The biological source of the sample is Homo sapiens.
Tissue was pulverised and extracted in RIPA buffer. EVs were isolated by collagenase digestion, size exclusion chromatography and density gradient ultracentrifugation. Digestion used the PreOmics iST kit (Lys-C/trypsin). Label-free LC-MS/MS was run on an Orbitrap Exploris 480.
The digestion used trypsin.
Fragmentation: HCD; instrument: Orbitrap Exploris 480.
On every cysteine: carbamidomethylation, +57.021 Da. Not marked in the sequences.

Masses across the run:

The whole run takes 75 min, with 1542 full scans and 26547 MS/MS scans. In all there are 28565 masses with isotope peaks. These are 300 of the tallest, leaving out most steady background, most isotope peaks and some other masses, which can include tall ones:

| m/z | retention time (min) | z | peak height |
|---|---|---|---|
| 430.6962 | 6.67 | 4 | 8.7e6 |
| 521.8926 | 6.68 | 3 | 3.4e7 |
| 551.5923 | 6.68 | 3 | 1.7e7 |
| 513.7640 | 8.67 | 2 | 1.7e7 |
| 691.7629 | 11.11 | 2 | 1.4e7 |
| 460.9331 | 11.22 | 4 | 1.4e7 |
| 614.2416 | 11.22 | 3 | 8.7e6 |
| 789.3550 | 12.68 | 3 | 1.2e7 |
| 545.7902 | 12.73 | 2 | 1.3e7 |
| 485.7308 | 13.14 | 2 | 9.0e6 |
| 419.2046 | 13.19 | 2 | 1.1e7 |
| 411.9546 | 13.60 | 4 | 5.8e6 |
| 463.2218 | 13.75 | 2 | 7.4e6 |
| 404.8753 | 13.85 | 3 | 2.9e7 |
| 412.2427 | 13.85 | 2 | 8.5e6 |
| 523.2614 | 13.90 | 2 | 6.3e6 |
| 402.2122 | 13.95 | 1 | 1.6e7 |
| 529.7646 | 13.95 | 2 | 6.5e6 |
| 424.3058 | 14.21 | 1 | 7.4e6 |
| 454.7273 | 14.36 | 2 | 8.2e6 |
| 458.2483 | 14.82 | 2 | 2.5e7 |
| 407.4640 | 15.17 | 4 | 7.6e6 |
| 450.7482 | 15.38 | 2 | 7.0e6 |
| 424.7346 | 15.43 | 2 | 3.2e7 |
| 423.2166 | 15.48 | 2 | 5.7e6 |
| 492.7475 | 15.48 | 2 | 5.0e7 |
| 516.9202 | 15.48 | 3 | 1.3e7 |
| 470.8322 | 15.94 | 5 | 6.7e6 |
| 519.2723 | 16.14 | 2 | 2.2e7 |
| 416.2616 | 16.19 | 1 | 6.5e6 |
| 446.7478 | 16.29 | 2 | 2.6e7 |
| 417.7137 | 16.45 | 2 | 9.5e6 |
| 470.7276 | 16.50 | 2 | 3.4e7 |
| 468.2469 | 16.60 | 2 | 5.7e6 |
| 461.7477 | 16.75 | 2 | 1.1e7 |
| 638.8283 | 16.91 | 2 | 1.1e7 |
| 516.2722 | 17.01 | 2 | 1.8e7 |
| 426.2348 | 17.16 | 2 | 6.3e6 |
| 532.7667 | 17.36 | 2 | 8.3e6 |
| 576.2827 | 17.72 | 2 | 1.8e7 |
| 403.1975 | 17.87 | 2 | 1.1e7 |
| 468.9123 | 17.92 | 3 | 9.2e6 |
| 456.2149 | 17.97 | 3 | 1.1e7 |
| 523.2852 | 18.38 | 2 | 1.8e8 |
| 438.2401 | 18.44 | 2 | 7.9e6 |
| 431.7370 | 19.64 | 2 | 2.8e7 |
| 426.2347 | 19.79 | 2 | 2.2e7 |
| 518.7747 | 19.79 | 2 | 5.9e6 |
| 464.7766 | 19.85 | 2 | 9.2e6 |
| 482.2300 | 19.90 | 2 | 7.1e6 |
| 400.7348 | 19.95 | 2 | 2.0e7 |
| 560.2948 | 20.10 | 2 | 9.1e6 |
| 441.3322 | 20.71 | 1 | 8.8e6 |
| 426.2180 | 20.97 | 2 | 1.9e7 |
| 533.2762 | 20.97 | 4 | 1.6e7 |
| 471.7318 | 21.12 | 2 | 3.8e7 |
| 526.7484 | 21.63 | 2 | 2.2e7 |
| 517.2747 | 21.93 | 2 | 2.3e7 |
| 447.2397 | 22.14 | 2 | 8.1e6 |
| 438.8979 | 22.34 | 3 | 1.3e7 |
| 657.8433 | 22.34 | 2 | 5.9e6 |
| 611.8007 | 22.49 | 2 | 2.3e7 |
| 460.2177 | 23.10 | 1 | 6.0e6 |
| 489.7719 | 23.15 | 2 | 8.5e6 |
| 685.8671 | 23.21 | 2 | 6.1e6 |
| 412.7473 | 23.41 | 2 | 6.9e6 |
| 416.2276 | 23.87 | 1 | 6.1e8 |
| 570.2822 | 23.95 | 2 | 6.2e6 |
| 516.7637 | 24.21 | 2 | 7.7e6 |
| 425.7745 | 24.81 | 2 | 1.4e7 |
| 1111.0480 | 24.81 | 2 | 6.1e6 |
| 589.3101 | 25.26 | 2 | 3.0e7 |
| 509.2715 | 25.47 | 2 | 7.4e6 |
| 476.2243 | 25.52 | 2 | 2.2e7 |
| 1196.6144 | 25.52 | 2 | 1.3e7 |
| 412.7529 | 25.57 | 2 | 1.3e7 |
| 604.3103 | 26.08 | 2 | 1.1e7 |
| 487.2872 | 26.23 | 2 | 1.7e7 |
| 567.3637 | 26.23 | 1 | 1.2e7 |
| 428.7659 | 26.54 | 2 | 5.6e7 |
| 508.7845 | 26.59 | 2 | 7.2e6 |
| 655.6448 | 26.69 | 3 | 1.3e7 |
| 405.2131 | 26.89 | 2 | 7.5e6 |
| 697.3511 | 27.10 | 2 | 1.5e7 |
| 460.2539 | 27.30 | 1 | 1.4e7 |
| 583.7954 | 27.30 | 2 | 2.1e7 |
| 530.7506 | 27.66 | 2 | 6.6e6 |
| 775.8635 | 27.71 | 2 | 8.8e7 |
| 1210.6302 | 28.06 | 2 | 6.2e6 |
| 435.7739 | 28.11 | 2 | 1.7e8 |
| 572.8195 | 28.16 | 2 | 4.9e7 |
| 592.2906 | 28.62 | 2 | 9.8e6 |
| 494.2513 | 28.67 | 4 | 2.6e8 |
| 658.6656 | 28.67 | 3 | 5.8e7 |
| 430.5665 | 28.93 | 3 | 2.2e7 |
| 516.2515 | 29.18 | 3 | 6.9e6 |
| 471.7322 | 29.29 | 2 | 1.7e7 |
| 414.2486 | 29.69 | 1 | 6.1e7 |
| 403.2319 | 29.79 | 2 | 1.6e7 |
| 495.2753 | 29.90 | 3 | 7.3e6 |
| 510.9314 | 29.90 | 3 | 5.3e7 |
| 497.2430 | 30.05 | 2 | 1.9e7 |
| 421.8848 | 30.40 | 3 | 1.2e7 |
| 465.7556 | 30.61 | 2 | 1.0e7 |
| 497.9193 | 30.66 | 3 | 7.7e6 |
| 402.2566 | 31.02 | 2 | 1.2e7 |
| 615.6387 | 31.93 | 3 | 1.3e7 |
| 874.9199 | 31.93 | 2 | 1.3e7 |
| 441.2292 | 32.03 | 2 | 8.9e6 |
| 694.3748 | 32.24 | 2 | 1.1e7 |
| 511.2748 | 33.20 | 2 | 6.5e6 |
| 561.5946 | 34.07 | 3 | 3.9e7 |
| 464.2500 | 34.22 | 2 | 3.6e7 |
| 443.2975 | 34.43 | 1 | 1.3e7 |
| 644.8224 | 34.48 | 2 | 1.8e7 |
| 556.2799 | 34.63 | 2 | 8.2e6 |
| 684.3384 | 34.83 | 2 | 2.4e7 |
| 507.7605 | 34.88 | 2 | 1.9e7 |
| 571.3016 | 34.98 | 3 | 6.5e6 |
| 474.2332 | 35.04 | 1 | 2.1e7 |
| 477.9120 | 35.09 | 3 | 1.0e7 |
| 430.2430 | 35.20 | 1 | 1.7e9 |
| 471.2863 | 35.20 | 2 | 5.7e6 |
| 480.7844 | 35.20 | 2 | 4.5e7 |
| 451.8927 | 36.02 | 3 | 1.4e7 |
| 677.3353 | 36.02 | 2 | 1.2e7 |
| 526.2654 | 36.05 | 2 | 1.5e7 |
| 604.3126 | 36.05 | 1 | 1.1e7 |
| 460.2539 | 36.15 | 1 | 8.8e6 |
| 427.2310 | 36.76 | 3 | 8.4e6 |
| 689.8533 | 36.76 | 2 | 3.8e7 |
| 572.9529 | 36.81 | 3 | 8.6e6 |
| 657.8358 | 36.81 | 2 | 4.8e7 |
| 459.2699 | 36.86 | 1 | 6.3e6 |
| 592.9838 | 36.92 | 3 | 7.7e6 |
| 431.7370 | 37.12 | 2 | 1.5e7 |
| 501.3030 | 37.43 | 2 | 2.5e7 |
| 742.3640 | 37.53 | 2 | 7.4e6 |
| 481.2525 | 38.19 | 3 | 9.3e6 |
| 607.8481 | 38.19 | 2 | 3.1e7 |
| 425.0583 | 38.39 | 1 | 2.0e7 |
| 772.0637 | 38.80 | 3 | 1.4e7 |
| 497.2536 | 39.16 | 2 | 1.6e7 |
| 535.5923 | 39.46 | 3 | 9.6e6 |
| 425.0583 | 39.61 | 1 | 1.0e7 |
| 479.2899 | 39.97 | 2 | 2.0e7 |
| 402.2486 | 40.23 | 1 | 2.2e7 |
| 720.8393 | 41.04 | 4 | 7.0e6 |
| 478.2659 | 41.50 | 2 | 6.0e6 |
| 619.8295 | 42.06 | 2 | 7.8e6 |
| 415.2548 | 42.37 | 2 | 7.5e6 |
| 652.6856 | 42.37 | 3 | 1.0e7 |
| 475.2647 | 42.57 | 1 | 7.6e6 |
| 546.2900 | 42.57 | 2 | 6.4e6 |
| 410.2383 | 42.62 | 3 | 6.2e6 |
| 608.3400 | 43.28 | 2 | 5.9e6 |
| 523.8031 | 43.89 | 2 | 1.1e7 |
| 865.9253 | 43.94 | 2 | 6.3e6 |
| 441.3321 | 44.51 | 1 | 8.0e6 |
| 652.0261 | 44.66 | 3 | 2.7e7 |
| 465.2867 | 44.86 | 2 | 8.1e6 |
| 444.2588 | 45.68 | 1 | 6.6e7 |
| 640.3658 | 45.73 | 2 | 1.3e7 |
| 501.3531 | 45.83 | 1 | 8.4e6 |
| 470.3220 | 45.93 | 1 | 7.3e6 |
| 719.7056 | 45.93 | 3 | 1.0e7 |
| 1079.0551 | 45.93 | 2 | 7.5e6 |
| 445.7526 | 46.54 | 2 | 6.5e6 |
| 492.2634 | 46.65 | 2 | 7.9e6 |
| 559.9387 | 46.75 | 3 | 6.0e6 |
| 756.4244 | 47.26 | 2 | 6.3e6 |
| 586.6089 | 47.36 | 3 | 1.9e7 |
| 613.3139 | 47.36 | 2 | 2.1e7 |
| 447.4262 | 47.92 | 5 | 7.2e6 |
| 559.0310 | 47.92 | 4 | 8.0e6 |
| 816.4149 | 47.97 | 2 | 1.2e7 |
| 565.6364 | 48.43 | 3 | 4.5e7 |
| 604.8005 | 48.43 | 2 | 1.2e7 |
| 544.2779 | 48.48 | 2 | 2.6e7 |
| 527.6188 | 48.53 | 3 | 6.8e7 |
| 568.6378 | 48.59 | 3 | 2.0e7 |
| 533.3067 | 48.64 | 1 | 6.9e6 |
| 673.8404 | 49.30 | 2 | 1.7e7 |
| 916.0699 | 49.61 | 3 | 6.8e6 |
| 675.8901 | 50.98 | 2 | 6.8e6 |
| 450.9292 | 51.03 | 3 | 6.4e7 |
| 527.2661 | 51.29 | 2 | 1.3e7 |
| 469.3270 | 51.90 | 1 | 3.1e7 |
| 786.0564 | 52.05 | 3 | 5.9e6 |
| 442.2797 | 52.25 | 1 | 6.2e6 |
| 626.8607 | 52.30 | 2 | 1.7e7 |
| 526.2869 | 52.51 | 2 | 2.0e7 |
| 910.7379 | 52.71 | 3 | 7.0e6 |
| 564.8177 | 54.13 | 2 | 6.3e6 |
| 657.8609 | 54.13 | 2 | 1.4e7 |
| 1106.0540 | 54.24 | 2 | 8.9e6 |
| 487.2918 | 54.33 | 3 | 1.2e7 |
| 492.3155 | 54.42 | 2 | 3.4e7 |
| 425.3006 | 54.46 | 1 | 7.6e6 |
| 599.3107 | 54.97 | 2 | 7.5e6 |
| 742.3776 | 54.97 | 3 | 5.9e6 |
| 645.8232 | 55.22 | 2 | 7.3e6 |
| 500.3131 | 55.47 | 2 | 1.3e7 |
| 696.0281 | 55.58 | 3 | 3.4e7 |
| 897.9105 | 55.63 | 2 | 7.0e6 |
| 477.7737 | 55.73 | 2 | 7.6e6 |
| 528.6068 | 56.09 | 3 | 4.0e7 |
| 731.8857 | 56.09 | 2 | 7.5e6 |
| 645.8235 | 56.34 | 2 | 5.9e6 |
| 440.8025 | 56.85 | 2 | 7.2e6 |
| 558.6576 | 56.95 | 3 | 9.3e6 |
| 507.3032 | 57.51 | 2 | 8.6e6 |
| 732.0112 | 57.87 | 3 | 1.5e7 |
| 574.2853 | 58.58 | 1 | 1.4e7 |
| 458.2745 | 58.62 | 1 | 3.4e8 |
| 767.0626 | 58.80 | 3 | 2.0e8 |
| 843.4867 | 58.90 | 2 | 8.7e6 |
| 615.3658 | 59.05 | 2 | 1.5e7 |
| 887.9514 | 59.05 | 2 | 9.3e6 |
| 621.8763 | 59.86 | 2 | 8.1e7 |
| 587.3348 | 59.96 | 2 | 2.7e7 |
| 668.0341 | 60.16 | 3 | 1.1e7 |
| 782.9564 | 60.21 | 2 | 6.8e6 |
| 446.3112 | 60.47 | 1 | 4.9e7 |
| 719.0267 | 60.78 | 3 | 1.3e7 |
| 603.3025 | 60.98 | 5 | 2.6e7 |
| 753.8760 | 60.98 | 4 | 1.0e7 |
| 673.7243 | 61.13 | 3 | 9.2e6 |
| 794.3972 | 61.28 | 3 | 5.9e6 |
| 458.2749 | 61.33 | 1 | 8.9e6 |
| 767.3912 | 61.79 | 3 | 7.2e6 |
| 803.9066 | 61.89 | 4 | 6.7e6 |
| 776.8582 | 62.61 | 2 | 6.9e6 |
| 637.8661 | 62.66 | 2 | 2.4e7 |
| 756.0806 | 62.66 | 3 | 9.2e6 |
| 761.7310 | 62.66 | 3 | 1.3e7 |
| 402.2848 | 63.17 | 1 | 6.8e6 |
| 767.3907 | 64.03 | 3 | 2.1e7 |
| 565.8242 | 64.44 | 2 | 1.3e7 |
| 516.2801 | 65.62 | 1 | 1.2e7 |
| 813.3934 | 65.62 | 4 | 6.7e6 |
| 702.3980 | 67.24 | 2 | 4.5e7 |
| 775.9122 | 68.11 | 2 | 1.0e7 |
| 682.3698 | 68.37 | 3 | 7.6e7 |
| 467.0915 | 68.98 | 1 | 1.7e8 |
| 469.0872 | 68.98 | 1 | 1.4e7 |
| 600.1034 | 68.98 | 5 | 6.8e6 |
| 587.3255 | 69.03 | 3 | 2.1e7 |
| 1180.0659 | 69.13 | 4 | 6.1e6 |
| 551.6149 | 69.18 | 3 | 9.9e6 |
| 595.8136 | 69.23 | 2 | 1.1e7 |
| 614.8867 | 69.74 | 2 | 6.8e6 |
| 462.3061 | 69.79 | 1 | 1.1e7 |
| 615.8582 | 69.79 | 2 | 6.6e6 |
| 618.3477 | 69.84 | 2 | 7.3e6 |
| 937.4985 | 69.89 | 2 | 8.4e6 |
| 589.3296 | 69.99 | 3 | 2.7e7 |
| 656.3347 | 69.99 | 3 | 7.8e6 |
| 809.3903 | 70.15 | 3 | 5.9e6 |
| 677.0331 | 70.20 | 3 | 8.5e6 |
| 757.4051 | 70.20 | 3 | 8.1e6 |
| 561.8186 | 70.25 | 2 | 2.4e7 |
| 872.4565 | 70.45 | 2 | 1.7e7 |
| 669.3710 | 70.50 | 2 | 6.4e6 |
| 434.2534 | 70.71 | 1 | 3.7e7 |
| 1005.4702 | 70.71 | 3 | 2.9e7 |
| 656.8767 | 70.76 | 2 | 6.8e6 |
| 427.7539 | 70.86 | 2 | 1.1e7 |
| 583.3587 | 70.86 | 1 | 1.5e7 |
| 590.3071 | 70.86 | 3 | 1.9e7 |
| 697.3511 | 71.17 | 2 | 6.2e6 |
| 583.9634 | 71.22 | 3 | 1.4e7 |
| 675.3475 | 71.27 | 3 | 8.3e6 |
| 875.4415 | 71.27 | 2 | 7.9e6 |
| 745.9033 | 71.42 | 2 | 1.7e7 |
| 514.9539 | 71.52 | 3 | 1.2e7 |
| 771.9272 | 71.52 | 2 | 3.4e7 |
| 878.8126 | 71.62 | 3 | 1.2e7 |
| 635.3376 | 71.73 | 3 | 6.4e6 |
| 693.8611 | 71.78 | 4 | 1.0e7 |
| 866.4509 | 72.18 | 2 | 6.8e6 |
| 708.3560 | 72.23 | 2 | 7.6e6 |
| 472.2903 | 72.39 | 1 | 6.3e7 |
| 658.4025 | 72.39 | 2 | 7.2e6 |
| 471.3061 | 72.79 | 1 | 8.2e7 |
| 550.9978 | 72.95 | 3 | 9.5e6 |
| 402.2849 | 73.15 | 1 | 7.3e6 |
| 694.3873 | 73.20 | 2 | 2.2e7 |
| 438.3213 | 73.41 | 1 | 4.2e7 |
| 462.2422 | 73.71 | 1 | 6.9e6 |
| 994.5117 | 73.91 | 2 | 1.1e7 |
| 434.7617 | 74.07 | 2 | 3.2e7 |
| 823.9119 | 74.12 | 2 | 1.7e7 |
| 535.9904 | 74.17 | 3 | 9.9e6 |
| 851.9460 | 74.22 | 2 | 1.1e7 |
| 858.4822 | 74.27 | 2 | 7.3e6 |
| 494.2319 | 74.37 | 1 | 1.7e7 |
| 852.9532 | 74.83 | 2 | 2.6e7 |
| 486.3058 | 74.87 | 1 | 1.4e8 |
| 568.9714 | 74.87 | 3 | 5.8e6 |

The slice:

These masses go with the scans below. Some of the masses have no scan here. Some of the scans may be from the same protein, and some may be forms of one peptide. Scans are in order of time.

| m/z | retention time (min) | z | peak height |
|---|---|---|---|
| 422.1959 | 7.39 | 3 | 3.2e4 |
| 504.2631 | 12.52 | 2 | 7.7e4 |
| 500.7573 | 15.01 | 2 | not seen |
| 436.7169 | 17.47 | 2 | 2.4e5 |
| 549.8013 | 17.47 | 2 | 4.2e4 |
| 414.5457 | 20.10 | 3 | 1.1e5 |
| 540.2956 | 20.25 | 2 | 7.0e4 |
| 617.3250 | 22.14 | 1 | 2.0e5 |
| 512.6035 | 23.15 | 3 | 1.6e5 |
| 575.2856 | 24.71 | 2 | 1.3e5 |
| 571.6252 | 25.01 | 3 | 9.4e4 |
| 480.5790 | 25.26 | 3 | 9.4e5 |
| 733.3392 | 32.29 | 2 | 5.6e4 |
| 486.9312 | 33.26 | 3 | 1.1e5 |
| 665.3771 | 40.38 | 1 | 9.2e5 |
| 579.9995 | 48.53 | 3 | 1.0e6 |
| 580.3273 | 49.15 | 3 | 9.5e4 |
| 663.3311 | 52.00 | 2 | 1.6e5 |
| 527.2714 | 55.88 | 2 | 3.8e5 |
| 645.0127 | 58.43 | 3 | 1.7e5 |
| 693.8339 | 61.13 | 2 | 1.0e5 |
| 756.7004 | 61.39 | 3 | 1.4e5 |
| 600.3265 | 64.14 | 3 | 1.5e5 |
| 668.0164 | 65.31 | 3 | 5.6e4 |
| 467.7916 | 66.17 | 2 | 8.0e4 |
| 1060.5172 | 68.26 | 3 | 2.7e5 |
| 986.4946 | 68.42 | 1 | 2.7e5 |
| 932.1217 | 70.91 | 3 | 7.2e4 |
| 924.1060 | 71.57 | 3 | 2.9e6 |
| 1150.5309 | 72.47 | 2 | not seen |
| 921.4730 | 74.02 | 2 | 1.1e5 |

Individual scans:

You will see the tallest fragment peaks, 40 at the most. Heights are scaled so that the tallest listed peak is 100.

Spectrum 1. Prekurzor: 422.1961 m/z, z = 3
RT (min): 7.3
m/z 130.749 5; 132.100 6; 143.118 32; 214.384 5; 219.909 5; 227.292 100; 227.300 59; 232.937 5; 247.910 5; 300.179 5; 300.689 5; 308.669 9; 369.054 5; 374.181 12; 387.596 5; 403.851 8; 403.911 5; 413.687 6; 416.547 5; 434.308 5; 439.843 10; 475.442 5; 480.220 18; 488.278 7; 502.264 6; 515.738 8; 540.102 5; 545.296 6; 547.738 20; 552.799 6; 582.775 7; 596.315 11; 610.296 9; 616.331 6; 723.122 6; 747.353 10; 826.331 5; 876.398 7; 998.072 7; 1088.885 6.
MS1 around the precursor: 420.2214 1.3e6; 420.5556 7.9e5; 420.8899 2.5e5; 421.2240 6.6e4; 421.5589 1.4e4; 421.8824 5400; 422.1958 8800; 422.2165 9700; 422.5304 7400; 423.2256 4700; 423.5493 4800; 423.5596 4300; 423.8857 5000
Interpretation: GLAM(ox)EHGGSYAR [90%]
From: Plasmalemma vesicle-associated protein (PLVAP, Q9BX97)
Fragment annotation: a2 at 143.118 | y10²⁺ at 547.738 | y7²⁺ at 374.181 | y7 at 747.353 | y6 at 610.296 | y10-CH4SO²⁺ at 515.738 | y8 at 876.398

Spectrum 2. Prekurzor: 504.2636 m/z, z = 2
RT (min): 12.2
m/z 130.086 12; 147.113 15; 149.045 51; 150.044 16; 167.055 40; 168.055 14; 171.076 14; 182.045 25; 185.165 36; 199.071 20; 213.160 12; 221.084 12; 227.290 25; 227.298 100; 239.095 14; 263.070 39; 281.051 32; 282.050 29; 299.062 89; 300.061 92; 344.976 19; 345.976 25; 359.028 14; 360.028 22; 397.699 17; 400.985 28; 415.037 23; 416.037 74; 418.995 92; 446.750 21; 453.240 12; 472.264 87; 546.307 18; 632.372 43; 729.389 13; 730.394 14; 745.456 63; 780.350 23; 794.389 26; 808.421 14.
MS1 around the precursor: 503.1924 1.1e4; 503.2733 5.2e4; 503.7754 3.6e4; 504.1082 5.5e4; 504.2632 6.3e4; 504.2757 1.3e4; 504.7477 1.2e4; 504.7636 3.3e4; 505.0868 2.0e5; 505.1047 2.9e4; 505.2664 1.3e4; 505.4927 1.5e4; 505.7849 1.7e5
Interpretation: DM(ox)LESIRK [75%]; or something unlisted [25%]
From: Annexin A2 (ANXA2, P07355) (or a close relative), if the peptide is right
Fragment annotation: precursor-CH4SO²⁺ at 472.264 | y6 at 745.456 | y5 at 632.372 | b2 at 263.070 | y7²⁺ at 446.750 | b2-CH4SO at 199.071 | y1 at 147.113 | y1-NH3 at 130.086

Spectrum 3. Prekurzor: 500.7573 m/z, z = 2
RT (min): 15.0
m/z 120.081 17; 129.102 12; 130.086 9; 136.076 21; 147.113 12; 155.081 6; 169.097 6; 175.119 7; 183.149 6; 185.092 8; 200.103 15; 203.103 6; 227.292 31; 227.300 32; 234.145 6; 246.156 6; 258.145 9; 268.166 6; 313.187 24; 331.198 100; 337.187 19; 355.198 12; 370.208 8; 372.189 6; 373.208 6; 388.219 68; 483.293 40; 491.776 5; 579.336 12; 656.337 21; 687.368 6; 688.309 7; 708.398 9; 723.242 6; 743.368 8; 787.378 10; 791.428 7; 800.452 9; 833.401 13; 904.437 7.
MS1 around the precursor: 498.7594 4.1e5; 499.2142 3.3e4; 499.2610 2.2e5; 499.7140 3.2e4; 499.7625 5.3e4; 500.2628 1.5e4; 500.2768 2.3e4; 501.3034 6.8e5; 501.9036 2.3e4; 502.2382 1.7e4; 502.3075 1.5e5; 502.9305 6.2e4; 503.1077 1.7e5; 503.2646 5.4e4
Interpretation: SGLSPTPDAR [90%]
From: Sialoadhesin (SIGLEC1, Q9BZZ2)
Fragment annotation: y6 at 656.337 | b3 at 258.145 | y7 at 743.368 | y1 at 175.119 | y2 at 246.156 | y7²⁺ at 372.189

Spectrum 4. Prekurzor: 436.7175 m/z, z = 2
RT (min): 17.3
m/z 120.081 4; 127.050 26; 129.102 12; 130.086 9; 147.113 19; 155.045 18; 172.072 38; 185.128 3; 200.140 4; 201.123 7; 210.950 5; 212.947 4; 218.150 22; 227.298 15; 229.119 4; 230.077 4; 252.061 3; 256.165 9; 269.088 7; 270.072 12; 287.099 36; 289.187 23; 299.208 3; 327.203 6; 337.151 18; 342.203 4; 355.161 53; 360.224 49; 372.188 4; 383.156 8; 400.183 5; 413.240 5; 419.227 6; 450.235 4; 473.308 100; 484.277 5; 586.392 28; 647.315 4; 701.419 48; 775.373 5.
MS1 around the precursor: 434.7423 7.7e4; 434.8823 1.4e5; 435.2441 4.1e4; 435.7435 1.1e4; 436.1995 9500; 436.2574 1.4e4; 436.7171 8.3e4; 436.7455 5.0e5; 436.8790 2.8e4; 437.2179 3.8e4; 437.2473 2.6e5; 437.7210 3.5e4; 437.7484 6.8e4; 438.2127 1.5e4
Interpretation: PQDHTFK [50%]; or something unlisted [50%]
From: MAM domain-containing protein 2 (MAMDC2, Q7Z304), if the peptide is right
Fragment annotation: y1 at 147.113 | y1-H2O at 129.102 | y1-NH3 at 130.086 | y6 at 775.373 | y5 at 647.315 | immonium F at 120.081

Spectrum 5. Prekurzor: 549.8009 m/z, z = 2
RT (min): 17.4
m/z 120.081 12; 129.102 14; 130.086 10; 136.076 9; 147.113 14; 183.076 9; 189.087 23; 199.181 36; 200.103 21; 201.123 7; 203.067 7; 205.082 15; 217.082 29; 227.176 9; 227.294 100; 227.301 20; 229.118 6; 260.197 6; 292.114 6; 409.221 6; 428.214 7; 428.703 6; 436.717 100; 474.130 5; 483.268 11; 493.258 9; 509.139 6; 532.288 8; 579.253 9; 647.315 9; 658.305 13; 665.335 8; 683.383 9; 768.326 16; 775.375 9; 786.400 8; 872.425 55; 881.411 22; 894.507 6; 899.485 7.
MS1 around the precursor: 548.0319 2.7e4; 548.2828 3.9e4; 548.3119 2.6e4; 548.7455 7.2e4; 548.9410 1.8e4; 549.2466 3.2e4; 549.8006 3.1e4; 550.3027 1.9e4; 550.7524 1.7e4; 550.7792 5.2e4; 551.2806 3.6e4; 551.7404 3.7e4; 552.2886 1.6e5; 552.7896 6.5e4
Interpretation: ILPQDHTFK [99%]
From: MAM domain-containing protein 2 (MAMDC2, Q7Z304)
Fragment annotation: y7²⁺ at 436.717 | y7 at 872.425 | a2 at 199.181 | y1-H2O at 129.102 | y1 at 147.113 | immonium F at 120.081 | y1-NH3 at 130.086 | int PQDHT at 579.253 | y5 at 647.315 | y8²⁺ at 493.258 | y6 at 775.375 | b2 at 227.176 | y4 at 532.288

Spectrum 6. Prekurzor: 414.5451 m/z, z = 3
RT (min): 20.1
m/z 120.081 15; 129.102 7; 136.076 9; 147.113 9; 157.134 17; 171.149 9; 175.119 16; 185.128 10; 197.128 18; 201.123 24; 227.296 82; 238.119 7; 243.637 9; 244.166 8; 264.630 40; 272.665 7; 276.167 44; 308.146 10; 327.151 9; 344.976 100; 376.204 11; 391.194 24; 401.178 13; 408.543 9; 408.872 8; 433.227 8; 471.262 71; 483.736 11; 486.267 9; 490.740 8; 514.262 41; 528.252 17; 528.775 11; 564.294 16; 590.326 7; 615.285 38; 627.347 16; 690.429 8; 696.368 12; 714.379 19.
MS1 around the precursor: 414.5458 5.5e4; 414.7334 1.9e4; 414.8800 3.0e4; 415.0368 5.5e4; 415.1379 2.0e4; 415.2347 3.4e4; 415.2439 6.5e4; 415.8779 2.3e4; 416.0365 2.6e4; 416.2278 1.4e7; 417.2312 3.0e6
Interpretation: DREIISHDTR [99%]
From: NADH-cytochrome b5 reductase 3 (CYB5R3, P00387)
Fragment annotation: y2 at 276.167 | b4 at 514.262 | y4²⁺ at 264.630 | y5 at 615.285 | y3 at 391.194 | b6 at 714.379 | y4 at 528.252 | y1 at 175.119 | b5 at 627.347 | b3 at 401.178 | b6-H2O at 696.368 | b8²⁺ at 483.736 | y9³⁺ at 376.204 | y5²⁺ at 308.146 | precursor-H2O³⁺ at 408.543 | a4 at 486.267 | precursor-NH3³⁺ at 408.872

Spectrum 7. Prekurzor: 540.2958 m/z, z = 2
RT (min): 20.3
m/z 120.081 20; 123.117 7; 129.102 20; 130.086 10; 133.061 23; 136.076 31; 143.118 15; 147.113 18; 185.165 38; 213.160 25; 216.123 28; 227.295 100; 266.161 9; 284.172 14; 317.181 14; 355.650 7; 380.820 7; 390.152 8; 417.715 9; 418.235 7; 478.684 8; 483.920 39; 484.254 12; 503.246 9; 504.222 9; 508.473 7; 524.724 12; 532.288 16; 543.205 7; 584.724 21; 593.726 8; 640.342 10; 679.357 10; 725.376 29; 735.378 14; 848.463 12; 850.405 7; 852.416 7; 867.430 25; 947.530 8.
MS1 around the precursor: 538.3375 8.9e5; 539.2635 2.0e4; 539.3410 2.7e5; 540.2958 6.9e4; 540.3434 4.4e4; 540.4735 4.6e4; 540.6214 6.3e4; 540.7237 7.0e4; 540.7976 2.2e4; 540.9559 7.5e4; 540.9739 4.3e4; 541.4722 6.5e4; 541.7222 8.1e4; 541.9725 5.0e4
Interpretation: VILGAHQEVN [50%]; or something unlisted [50%]
From: Plasminogen (PLG, P00747) (or a close relative), if the peptide is right
Fragment annotation: a2 at 185.165 | b2 at 213.160 | y8 at 867.430 | y1 at 133.061 | b8 at 848.463 | b9 at 947.530 | y8-NH3 at 850.405

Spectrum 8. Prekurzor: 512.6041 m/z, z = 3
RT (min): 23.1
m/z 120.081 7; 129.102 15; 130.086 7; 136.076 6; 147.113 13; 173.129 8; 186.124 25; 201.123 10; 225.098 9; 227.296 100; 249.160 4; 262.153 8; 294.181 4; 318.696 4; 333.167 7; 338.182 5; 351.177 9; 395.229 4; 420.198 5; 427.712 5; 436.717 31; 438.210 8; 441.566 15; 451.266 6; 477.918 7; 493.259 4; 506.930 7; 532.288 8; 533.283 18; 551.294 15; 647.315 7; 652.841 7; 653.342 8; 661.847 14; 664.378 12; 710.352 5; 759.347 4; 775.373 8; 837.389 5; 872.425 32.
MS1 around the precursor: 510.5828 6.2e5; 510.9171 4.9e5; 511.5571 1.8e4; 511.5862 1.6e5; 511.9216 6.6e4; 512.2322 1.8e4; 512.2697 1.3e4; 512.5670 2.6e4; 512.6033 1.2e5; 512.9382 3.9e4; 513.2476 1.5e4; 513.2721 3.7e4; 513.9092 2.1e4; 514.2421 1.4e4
Compared with scan 5, the neutral mass is about 437.20 Da heavier. Recurring here: that scan's y1, y4, y5, y6, y7, y7²⁺ and y8²⁺. Moved by the same mass: that scan's b2 to 664.378 (b6 here).
Interpretation: NVHSILPQDHTFK [99%]
From: MAM domain-containing protein 2 (MAMDC2, Q7Z304)
Fragment annotation: y7 at 872.425 | y7²⁺ at 436.717 | a2 at 186.124 | b5-H2O at 533.283 | y1-H2O at 129.102 | b5 at 551.294 | y11³⁺ at 441.566 | y11²⁺ at 661.847 | y1 at 147.113 | b6 at 664.378 | int SI at 201.123 | int HS at 225.098 | b3 at 351.177 | y11-H2O²⁺ 13C at 653.342 | y6 at 775.373 | b4 at 438.210 | y4 at 532.288 | int SI-CO at 173.129 | y5 at 647.315 | immonium F at 120.081 | precursor-NH3³⁺ at 506.930 | y11-H2O²⁺ at 652.841 | b3-H2O at 333.167 | y1-NH3 at 130.086 | int HSIL at 451.266 | y7-H2O²⁺ at 427.712 | int HSI at 338.182 | b4-H2O at 420.198 | y3 at 395.229 | y2 at 294.181 | y8²⁺ at 493.259

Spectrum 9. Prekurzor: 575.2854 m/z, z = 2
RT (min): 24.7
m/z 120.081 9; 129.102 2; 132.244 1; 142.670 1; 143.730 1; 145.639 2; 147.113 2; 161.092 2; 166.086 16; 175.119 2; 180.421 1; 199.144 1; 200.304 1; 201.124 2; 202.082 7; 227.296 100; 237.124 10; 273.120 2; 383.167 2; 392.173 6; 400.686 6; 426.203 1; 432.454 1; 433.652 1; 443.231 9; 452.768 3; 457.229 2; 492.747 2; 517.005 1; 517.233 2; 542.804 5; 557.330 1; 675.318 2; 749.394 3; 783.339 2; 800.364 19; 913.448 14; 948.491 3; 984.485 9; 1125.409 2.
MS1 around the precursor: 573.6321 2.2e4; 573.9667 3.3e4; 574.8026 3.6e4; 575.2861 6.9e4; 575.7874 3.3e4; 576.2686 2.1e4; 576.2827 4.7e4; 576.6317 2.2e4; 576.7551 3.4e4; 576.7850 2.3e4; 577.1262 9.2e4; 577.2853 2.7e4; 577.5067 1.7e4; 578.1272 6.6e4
Interpretation: SNAQRQDIAF [99%]
From: Annexin A2 (ANXA2, P07355)
Fragment annotation: b7 at 800.364 | y1 at 166.086 | b8 at 913.448 | y2 at 237.124 | b9 at 984.485 | immonium F at 120.081 | b2 at 202.082 | b7²⁺ at 400.686 | b7-NH3²⁺ at 392.173 | y8 at 948.491 | y6 at 749.394 | b9²⁺ at 492.747 | b7-NH3 at 783.339 | b3 at 273.120 | b8²⁺ at 457.229 | b4-H2O at 383.167

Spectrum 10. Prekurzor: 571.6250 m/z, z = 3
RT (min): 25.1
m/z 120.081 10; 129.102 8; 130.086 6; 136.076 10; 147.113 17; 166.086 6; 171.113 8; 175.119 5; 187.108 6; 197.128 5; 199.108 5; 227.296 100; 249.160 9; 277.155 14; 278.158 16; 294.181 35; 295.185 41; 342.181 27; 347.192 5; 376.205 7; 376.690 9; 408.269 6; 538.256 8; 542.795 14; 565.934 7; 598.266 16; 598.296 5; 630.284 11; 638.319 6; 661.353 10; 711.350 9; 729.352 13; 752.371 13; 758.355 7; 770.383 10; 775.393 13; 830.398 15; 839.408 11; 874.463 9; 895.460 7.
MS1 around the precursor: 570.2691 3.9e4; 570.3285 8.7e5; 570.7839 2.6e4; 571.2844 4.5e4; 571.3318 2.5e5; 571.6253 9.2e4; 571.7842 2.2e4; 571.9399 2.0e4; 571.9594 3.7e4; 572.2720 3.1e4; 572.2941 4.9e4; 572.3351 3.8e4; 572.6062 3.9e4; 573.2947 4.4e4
Interpretation: AHLM(ox)EIQVNGGTVAEK [40%]; or something unlisted [60%]
From: Large ribosomal subunit protein uL3 (RPL3, P39023), if the peptide is right
Fragment annotation: y1 at 147.113 | b5 at 598.266 | y8 at 775.393 | b7 at 839.408 | y7 at 661.353 | b6 at 711.350 | y9 at 874.463 | y1-H2O at 129.102 | y1-NH3 at 130.086 | y3 at 347.192

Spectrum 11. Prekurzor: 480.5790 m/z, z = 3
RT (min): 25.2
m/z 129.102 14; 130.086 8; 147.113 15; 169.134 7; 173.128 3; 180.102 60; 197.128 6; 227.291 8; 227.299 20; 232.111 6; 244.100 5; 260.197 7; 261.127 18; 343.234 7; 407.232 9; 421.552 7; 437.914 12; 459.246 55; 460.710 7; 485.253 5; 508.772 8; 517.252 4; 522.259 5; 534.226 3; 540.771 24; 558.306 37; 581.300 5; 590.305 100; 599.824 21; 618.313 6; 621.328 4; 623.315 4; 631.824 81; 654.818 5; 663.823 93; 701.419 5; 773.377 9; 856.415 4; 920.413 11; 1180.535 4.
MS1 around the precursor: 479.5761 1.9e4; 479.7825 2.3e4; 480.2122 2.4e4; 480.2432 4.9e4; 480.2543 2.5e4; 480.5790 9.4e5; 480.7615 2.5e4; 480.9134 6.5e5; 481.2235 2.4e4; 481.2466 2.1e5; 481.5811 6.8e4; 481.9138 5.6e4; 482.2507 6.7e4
Interpretation: IM(ox)VSRSEVDM(ox)LK [99%]
From: Annexin A2 (ANXA2, P07355) (or a close relative)
Fragment annotation: y10²⁺ at 590.305 | y11²⁺ at 663.823 | y11-CH4SO²⁺ at 631.824 | precursor-CH4SO³⁺ at 459.246 | y10-CH4SO²⁺ at 558.306 | y9²⁺ at 540.771 | b2 at 261.127 | y1 at 147.113 | y1-H2O at 129.102 | y3 at 407.232 | y9-CH4SO²⁺ at 508.772 | y1-NH3 at 130.086 | y3-CH4SO at 343.234 | y2 at 260.197 | b2-CH4SO at 197.128 | y11-H2O²⁺ at 654.818 | y10-H2O²⁺ at 581.300 | y4 at 522.259 | b9²⁺ at 517.252 | b10 at 1180.535 | y5 at 621.328

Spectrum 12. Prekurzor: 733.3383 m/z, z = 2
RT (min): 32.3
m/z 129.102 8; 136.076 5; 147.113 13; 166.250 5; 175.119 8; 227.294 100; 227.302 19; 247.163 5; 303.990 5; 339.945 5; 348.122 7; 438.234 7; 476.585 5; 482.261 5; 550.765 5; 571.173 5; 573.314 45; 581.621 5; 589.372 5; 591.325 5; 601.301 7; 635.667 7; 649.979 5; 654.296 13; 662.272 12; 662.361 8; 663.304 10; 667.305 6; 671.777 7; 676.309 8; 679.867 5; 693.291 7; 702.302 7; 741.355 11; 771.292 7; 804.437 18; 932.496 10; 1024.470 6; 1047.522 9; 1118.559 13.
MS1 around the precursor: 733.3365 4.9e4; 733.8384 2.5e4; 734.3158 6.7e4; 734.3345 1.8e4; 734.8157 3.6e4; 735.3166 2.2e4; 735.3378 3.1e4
Interpretation: AEM(ox)ADQAAAW(ox)LTR [70%]; or something unlisted [30%]
From: Complement C4-B (C4B, P0C0L5), if the peptide is right
Fragment annotation: y4-H2O at 573.314 | y7 at 804.437 | y10 at 1118.559 | y8 at 932.496 | y9 at 1047.522 | y1 at 175.119 | y5 at 662.361 | b3 at 348.122 | y4 at 591.325

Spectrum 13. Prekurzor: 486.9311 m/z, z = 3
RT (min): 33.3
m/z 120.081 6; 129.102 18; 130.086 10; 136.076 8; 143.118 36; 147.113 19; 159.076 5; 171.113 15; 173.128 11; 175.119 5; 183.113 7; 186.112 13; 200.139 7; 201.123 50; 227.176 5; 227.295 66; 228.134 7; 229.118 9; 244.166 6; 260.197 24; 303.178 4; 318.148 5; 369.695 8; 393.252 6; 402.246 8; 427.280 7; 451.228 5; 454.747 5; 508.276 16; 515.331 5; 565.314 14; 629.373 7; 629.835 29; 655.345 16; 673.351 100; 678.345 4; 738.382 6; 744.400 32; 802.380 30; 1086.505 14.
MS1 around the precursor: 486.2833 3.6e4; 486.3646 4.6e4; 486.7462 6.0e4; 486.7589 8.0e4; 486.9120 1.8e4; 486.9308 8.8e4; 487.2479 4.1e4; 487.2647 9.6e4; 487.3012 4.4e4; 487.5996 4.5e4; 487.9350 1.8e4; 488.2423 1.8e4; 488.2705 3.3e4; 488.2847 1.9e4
Interpretation: ISELERNVEELK [90%]
From: Laminin subunit beta-1 (LAMB1, P07942)
Fragment annotation: y11²⁺ at 673.351 | b2 at 201.123 | y10²⁺ at 629.835 | y2 at 260.197 | y1 at 147.113 | y1-H2O at 129.102 | y9²⁺ at 565.314 | a2 at 173.128 | y1-NH3 at 130.086 | int VE at 229.118 | b2-H2O at 183.113

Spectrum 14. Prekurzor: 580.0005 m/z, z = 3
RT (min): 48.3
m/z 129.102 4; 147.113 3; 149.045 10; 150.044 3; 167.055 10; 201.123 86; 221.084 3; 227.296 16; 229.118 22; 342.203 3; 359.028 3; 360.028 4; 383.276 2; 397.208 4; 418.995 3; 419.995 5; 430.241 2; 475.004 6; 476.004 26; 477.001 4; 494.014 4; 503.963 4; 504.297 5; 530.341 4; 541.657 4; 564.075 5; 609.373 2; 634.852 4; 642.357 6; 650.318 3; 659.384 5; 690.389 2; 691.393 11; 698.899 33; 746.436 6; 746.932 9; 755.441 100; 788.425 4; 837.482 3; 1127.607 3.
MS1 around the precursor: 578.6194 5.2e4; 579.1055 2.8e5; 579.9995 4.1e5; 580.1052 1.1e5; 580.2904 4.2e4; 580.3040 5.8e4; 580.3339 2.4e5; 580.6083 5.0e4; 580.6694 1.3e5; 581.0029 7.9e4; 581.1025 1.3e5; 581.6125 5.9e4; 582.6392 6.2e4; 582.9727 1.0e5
Interpretation: DILLRPELEELRNK [99%]
From: NADH-cytochrome b5 reductase 3 (CYB5R3, P00387)
Fragment annotation: y12²⁺ at 755.441 | a2 at 201.123 | y11²⁺ at 698.899 | b2 at 229.118 | y12-NH3²⁺ at 746.932 | y10²⁺ at 642.357 | y12-H2O²⁺ at 746.436 | y12³⁺ 13C at 504.297 | y5 at 659.384 | y13³⁺ at 541.657 | y12³⁺ at 503.963 | y1-H2O at 129.102 | y4 at 530.341 | y6 at 788.425 | b3 at 342.203 | b7 at 837.482 | y9 at 1127.607 | y1 at 147.113 | y11-NH3²⁺ at 690.389 | int LLR at 383.276

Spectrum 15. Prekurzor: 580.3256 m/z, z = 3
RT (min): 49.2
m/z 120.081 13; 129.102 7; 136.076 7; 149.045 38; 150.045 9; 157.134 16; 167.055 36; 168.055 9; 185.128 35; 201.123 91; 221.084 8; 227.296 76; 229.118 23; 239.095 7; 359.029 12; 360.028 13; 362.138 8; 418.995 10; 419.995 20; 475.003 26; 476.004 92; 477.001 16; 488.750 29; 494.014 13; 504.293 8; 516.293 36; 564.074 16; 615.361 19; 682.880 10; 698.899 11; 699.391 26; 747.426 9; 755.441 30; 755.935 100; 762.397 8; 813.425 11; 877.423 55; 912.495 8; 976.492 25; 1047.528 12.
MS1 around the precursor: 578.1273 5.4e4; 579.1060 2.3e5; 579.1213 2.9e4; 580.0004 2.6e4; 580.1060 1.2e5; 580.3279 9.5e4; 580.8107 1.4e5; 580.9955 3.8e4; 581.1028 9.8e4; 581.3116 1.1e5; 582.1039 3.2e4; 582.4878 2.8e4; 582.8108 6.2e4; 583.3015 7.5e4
Interpretation: no reliable match

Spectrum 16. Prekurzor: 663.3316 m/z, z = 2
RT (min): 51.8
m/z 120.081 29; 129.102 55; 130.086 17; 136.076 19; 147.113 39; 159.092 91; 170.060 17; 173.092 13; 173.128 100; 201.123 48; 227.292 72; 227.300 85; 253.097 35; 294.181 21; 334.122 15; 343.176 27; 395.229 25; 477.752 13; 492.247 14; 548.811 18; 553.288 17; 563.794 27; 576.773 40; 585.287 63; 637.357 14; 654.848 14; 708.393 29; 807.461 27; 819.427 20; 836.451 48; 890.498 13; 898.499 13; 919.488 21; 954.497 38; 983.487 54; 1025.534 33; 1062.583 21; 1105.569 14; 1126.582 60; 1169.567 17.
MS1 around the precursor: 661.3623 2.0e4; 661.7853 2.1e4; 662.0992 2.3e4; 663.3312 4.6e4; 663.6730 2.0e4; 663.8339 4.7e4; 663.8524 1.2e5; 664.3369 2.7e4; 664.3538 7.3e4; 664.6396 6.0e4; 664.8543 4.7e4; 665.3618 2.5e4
Interpretation: GVWM(ox)QAEITFK [99%]
From: MAM domain-containing protein 2 (MAMDC2, Q7Z304)
Fragment annotation: immonium W at 159.092 | y9²⁺ at 585.287 | a2 at 129.102 | y8 at 983.487 | y7 at 836.451 | y9-NH3²⁺ at 576.773 | y1 at 147.113 | immonium F at 120.081 | y6 at 708.393 | b3 at 343.176 | y3 at 395.229 | y8-CH4SO at 919.488 | y2 at 294.181 | y7-NH3 at 819.427 | y9 at 1169.567 | y9-CH4SO²⁺ at 553.288 | y1-NH3 at 130.086 | int WM(ox) at 334.122 | y5 at 637.357 | y9-CH4SO at 1105.569 | y8²⁺ at 492.247
Probably mixed in: TVTAM(ox)DVVYALK [z=2] - b2 at 201.123 | y7 at 807.461 | y8 at 954.497 | y9 at 1025.534 | y10 at 1126.582

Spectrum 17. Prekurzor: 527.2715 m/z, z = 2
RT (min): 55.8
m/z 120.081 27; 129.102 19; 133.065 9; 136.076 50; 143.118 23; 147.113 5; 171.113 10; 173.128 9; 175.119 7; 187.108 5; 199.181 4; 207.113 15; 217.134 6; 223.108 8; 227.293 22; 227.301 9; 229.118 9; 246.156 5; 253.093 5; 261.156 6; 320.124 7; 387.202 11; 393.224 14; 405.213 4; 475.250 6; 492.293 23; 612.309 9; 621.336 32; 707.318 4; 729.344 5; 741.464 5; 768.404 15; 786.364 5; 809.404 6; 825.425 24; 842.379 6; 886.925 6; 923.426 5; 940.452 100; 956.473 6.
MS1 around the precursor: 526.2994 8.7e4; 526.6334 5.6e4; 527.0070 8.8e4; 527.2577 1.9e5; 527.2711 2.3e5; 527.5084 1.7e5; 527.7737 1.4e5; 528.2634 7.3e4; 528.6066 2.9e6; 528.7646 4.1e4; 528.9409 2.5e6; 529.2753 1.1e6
Interpretation: LN(deam)GFEVFAR [99%]
From: Integrin alpha-V (ITGAV, P06756)
Fragment annotation: y8 at 940.452 | y5 at 621.336 | immonium F at 120.081 | y7 at 825.425 | y4 at 492.293 | y6 at 768.404 | y3 at 393.224 | b2 at 229.118 | y1 at 175.119 | int N(deam)GF at 320.124 | y2 at 246.156 | y8-NH3 at 923.426

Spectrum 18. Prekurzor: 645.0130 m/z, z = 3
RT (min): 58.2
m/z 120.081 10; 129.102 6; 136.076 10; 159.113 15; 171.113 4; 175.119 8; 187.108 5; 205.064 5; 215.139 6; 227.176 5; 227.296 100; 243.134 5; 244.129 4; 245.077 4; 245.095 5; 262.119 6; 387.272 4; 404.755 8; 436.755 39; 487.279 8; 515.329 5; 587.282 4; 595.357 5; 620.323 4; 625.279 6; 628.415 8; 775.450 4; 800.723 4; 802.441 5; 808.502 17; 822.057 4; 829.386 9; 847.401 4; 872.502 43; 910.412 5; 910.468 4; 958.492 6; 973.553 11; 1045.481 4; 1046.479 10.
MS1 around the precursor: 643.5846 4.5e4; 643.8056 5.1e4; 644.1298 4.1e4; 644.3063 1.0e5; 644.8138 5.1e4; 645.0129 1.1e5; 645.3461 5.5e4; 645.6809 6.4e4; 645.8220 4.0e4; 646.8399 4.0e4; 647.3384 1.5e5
Interpretation: SVGM(ox)IAGGTGITPM(ox)LQVIR [99%]
From: NADH-cytochrome b5 reductase 3 (CYB5R3, P00387)
Fragment annotation: y7 at 872.502 | y7²⁺ at 436.755 | y7-CH4SO at 808.502 | a2 at 159.113 | y8 at 973.553 | b10-H2O at 829.386 | y7-CH4SO²⁺ at 404.755 | y5 at 628.415 | y8²⁺ at 487.279 | y1 at 175.119 | int IT at 215.139 | b2 at 187.108 | int PM(ox) at 245.095 | y4 at 515.329 | int GM(ox) at 205.064 | b10 at 847.401 | y6 at 775.450 | int GI at 171.113 | b3 at 244.129 | y3 at 387.272

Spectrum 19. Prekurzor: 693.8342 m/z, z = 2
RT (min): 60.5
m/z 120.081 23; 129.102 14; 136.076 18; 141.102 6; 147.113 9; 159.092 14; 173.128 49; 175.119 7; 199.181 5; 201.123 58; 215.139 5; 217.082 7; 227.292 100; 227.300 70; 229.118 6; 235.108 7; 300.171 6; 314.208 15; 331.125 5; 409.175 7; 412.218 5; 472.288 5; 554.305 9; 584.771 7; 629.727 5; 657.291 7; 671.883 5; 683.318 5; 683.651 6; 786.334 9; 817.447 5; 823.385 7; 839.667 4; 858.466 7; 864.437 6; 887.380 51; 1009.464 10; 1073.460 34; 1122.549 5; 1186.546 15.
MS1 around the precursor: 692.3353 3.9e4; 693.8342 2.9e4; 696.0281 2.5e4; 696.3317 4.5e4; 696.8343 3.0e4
Interpretation: SLLWTETFM(ox)N(deam)K [99%]
From: Integrin alpha-V (ITGAV, P06756)
Fragment annotation: b2 at 201.123 | y7 at 887.380 | a2 at 173.128 | y8 at 1073.460 | immonium F at 120.081 | y9 at 1186.546 | b3 at 314.208 | y1-H2O at 129.102 | immonium W at 159.092 | y8-CH4SO at 1009.464 | y6 at 786.334 | y1 at 147.113 | y7-CH4SO at 823.385 | y3 at 409.175 | y5 at 657.291 | y9-H2O²⁺ at 584.771 | int LW at 300.171 | y9-CH4SO at 1122.549

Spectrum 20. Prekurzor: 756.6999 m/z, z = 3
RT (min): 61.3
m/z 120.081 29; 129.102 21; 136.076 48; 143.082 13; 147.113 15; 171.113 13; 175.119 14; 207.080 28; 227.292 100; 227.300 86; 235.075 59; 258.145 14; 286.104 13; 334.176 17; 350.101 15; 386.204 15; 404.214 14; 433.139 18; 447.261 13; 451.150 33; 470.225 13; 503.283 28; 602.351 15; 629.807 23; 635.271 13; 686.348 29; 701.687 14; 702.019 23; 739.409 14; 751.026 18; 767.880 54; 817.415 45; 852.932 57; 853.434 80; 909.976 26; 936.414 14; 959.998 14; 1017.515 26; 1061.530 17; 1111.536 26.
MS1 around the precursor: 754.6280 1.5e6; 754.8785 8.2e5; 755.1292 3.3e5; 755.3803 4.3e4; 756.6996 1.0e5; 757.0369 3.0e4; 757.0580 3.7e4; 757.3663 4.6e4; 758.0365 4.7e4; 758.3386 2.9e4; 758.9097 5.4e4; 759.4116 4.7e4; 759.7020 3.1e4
Interpretation: M(ox)SDTLAVYIFEENHVVQEK [99%]
From: MAM domain-containing protein 2 (MAMDC2, Q7Z304)
Fragment annotation: y14²⁺ 13C at 853.434 | b2 at 235.075 | y14²⁺ at 852.932 | y12²⁺ at 767.880 | immonium Y at 136.076 | y13²⁺ at 817.415 | b4 at 451.150 | immonium F at 120.081 | y11²⁺ at 686.348 | a2 at 207.080 | y4 at 503.283 | y17²⁺ at 1017.515 | y9 at 1111.536 | y10²⁺ at 629.807 | y1-H2O at 129.102 | b4-H2O at 433.139 | precursor-NH3³⁺ at 751.026 | int AVY at 334.176 | y1 at 147.113 | y3-H2O at 386.204 | b3 at 350.101 | y5 at 602.351 | y16²⁺ at 959.998 | y3 at 404.214 | y6 at 739.409 | y2-H2O at 258.145 | b3-CH4SO at 286.104 | int AV at 171.113 | b6 at 635.271 | int LAVY at 447.261

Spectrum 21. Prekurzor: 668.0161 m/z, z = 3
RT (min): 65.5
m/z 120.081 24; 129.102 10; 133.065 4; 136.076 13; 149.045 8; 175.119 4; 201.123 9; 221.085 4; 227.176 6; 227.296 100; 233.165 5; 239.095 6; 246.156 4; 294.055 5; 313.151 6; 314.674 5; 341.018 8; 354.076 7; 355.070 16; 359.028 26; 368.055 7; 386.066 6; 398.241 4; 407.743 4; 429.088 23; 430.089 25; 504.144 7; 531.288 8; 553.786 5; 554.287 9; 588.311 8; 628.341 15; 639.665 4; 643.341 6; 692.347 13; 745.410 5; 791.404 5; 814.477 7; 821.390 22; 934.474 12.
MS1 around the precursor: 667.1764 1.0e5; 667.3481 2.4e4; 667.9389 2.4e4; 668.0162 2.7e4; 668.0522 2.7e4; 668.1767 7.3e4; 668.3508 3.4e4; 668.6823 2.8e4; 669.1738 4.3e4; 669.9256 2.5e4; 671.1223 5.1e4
Interpretation: STGLNAVPSQILEGQW(kyn)AAR [35%]; or something unlisted [65%]
From: Integrin alpha-V (ITGAV, P06756), if the peptide is right
Fragment annotation: y7 at 821.390 | y6 at 692.347 | y8 at 934.474 | y10²⁺ at 588.311 | b7 at 643.341 | y1 at 175.119 | y2 at 246.156

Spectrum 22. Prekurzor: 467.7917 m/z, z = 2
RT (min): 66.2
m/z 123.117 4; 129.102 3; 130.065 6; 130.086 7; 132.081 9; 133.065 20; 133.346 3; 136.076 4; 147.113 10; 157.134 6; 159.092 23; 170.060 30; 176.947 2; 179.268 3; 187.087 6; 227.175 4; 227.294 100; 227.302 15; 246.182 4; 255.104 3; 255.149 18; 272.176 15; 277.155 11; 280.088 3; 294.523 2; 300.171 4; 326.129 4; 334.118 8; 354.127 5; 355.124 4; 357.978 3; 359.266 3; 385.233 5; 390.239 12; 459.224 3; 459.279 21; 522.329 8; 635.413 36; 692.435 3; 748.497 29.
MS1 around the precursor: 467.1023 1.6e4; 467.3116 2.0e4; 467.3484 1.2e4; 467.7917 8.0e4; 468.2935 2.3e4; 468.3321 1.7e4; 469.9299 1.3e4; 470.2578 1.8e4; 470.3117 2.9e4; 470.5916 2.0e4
Interpretation: WLLYLVK [99%]
From: Integrin alpha-6 (ITGA6, P23229)
Fragment annotation: y5 at 635.413 | y6 at 748.497 | immonium W at 159.092 | precursor-NH3²⁺ at 459.279 | a2 at 272.176 | int LLY at 390.239 | y1 at 147.113 | y4 at 522.329 | y1-NH3 at 130.086 | b2 at 300.171 | y2 at 246.182 | immonium Y at 136.076 | y3 at 359.266 | y1-H2O at 129.102

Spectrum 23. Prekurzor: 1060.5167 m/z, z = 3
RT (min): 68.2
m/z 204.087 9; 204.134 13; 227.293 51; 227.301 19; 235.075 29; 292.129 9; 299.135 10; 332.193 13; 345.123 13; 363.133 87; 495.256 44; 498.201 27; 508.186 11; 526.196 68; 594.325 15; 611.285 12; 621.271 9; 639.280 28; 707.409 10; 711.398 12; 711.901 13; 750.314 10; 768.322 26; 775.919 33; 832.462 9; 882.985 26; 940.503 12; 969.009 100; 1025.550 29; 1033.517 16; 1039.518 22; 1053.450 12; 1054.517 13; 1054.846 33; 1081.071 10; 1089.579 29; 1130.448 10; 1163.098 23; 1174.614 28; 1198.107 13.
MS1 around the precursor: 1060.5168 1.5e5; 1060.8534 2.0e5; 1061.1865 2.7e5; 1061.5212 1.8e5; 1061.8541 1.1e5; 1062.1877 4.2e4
Interpretation: M(ox)SQYLESM(ox)QIGDTIEFRGPSGLLVYQGK [99%]
From: NADH-cytochrome b5 reductase 3 (CYB5R3, P00387)
Fragment annotation: y18²⁺ at 969.009 | b3 at 363.133 | b4 at 526.196 | y4 at 495.256 | precursor-NH3³⁺ at 1054.846 | y14²⁺ at 775.919 | b2 at 235.075 | y19²⁺ at 1025.550 | y20²⁺ at 1089.579 | b5 at 639.280 | a4 at 498.201 | b6 at 768.322 | y16²⁺ at 882.985 | y21²⁺ at 1163.098 | y5 at 594.325 | y2 at 204.134 | y22-NH3²⁺ at 1198.107 | y13²⁺ 13C at 711.901 | y3 at 332.193 | precursor-H2O³⁺ at 1054.517 | b3-H2O at 345.123 | y17²⁺ at 940.503 | a5 at 611.285 | y13²⁺ at 711.398 | b4-H2O at 508.186 | b9 at 1130.448 | y6 at 707.409 | b3-CH4SO at 299.135 | b6-H2O at 750.314 | y20-NH3²⁺ at 1081.071 | b5-H2O at 621.271 | int QY at 292.129 | y15²⁺ at 832.462

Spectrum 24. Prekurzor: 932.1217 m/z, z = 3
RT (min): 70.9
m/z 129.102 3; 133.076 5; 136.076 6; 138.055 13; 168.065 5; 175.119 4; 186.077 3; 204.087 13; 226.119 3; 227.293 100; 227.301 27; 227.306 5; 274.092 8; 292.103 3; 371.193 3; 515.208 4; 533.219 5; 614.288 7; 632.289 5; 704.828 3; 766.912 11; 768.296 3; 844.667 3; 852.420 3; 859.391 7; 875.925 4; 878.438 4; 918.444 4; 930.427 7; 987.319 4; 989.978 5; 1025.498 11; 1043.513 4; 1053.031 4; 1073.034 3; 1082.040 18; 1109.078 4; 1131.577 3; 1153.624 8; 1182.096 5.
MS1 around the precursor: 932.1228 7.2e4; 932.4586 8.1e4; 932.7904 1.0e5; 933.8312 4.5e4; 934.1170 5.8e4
Interpretation: STQDTVIALDALSAYW(ox)IASHTTEER [40%]; or something unlisted [60%]
From: Complement C4-B (C4B, P0C0L5) (or a close relative), if the peptide is right
Fragment annotation: y19²⁺ at 1082.040 | y18²⁺ at 1025.498 | y8 at 930.427 | y7 at 859.391 | immonium Y at 136.076 | y21²⁺ at 1182.096 | y17²⁺ at 989.978 | b5 at 533.219 | b6 at 632.289 | y15²⁺ at 875.925 | y1 at 175.119 | y9 at 1043.513 | b5-H2O at 515.208 | y20²⁺ at 1131.577 | int ALDA at 371.193 | y11²⁺ at 704.828 | y19-H2O²⁺ at 1073.034

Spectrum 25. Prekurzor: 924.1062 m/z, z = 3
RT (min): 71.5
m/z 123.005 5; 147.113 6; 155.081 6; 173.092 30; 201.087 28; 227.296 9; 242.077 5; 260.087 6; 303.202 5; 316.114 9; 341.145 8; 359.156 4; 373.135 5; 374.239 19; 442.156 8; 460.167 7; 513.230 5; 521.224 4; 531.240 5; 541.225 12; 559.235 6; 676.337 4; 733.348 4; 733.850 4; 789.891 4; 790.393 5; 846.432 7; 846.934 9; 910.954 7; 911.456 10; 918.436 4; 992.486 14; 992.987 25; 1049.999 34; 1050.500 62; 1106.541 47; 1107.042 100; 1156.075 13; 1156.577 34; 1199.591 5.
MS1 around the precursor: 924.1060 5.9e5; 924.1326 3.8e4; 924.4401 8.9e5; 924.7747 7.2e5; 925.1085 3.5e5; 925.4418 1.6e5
Interpretation: AEDGSVIDYELIDQDARDLYDAGVK [99%]
From: Annexin A2 (ANXA2, P07355)
Fragment annotation: y19²⁺ 13C at 1107.042 | y18²⁺ 13C at 1050.500 | y19²⁺ at 1106.541 | y18²⁺ at 1049.999 | y20²⁺ 13C at 1156.577 | a2 at 173.092 | b2 at 201.087 | y17²⁺ 13C at 992.987 | y4 at 374.239 | y17²⁺ at 992.486 | y20²⁺ at 1156.075 | b6-H2O at 541.225 | y16²⁺ 13C at 911.456 | b3 at 316.114 | y15²⁺ 13C at 846.934 | b5-H2O at 442.156 | b5 at 460.167 | y15²⁺ at 846.432 | y16²⁺ at 910.954 | b6 at 559.235 | int DGS at 260.087 | y1 at 147.113 | int DGS-H2O at 242.077 | y21²⁺ at 1199.591 | b4 at 373.135 | y14²⁺ 13C at 790.393 | y3 at 303.202 | a6 at 531.240 | y13²⁺ 13C at 733.850 | y13²⁺ at 733.348 | precursor-NH3³⁺ at 918.436 | int IDYE at 521.224 | y14²⁺ at 789.891 | int DGSV at 359.156

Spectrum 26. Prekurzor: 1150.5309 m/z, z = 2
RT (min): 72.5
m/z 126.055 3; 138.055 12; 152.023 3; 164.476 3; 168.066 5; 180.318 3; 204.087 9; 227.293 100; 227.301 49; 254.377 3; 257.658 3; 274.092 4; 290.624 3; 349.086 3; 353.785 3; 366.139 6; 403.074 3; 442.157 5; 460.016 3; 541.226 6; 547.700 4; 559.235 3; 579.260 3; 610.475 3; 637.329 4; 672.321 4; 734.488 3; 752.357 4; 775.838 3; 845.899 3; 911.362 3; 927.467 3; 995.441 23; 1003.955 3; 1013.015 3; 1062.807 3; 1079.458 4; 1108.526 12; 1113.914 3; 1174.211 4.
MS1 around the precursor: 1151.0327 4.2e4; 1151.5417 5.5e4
Interpretation: AEDGSVIDYELIDQDARDLY [90%]
From: Annexin A2 (ANXA2, P07355)
Fragment annotation: y8 at 995.441 | y9 at 1108.526 | b6-H2O at 541.226 | b5-H2O at 442.157 | y5 at 637.329 | b10 at 1079.458 | b7 at 672.321 | y6 at 752.357 | b6 at 559.235

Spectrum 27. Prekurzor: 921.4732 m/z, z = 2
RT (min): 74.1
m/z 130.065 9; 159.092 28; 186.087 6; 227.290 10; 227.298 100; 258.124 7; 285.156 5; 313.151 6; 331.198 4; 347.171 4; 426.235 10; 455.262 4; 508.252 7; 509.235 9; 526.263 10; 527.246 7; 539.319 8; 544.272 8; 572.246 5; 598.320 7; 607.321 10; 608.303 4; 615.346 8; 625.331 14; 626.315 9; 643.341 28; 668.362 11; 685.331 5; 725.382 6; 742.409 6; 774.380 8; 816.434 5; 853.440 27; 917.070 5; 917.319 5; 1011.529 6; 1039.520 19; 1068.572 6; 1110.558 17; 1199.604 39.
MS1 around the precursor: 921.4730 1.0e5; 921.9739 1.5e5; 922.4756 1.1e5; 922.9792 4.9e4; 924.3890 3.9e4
Interpretation: STGLNAVPSQILEGQWAA [60%]; or something unlisted [40%]
From: Integrin alpha-V (ITGAV, P06756), if the peptide is right
Fragment annotation: y11 at 1199.604 | b7 at 643.341 | immonium W at 159.092 | b7-H2O at 625.331 | int PSQILE at 668.362 | int PSQI at 426.235 | b6-H2O at 526.263 | b7-NH3 at 626.315 | a7 at 615.346 | y7 at 774.380 | b6 at 544.272 | int PSQIL at 539.319 | b6-NH3 at 527.246 | int PSQ at 313.151 | b11 at 1068.572 | int GLN at 285.156 | y3 at 347.171

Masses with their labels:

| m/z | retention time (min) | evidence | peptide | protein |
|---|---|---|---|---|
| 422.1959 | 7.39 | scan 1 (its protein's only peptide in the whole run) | GLAM(ox)EHGGSYAR | PLVAP (rests on one peptide) |
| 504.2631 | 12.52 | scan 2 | DM(ox)LESIRK (uncertain) | ANXA2 (or a close relative), if the peptide is right |
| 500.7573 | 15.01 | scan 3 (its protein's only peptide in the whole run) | SGLSPTPDAR | SIGLEC1 (rests on one peptide) |
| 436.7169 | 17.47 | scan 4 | PQDHTFK (only a guess) | MAMDC2, if the peptide is right |
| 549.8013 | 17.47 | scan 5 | ILPQDHTFK | MAMDC2 |
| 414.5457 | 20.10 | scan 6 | DREIISHDTR | CYB5R3 |
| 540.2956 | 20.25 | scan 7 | VILGAHQEVN (uncertain) | PLG (or a close relative), if the peptide is right |
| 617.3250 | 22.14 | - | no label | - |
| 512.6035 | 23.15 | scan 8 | NVHSILPQDHTFK | MAMDC2 |
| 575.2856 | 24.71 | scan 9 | SNAQRQDIAF | ANXA2 |
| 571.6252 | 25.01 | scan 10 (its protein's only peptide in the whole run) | AHLM(ox)EIQVNGGTVAEK (only a guess) | RPL3, if the peptide is right (rests on one peptide) |
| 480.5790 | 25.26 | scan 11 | IM(ox)VSRSEVDM(ox)LK | ANXA2 (or a close relative) |
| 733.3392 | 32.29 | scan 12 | AEM(ox)ADQAAAW(ox)LTR (uncertain) | C4B, if the peptide is right |
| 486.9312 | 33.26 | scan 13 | ISELERNVEELK | LAMB1 |
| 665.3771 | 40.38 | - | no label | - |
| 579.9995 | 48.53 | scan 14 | DILLRPELEELRNK | CYB5R3 |
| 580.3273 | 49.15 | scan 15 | no label | - |
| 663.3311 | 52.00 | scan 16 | GVWM(ox)QAEITFK | MAMDC2 |
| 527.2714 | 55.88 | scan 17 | LN(deam)GFEVFAR | ITGAV |
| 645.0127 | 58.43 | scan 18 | SVGM(ox)IAGGTGITPM(ox)LQVIR | CYB5R3 |
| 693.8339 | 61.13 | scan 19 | SLLWTETFM(ox)N(deam)K | ITGAV |
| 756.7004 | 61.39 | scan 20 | M(ox)SDTLAVYIFEENHVVQEK | MAMDC2 |
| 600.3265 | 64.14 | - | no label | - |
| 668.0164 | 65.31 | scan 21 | STGLNAVPSQILEGQW(kyn)AAR (only a guess) | ITGAV, if the peptide is right |
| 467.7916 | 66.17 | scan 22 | WLLYLVK | ITGA6 |
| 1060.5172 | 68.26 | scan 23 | M(ox)SQYLESM(ox)QIGDTIEFRGPSGLLVYQGK | CYB5R3 |
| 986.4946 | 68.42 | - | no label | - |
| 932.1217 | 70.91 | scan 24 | STQDTVIALDALSAYW(ox)IASHTTEER (only a guess) | C4B (or a close relative), if the peptide is right |
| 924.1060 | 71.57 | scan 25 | AEDGSVIDYELIDQDARDLYDAGVK | ANXA2 |
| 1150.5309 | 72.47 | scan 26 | AEDGSVIDYELIDQDARDLY | ANXA2 |
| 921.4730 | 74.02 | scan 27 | STGLNAVPSQILEGQWAA (uncertain) | ITGAV, if the peptide is right |

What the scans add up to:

- Scans 5, 8, 16 and 20: 4 peptides of MAM domain-containing protein 2 (MAMDC2, Q7Z304). These scans cover residues 199-211, 424-442 and 452-462 of its 686 residues. Scan 4 may belong here too.
- Scans 6, 14, 18 and 23: 4 peptides of NADH-cytochrome b5 reductase 3 (CYB5R3, P00387). These scans cover residues 49-58, 127-154, 174-192 and 215-228 of its 301 residues.
- Scans 9, 11, 25 and 26: 4 peptides of Annexin A2 (ANXA2, P07355). These scans cover residues 64-73, 180-204 and 291-302 of its 339 residues. 1 of the peptides could also come from a close relative. Scan 2 may belong here too.
- Scans 17 and 19: 2 peptides of Integrin alpha-V (ITGAV, P06756). These scans cover residues 361-369 and 931-941 of its 1048 residues. Scans 21 and 27 may belong here too.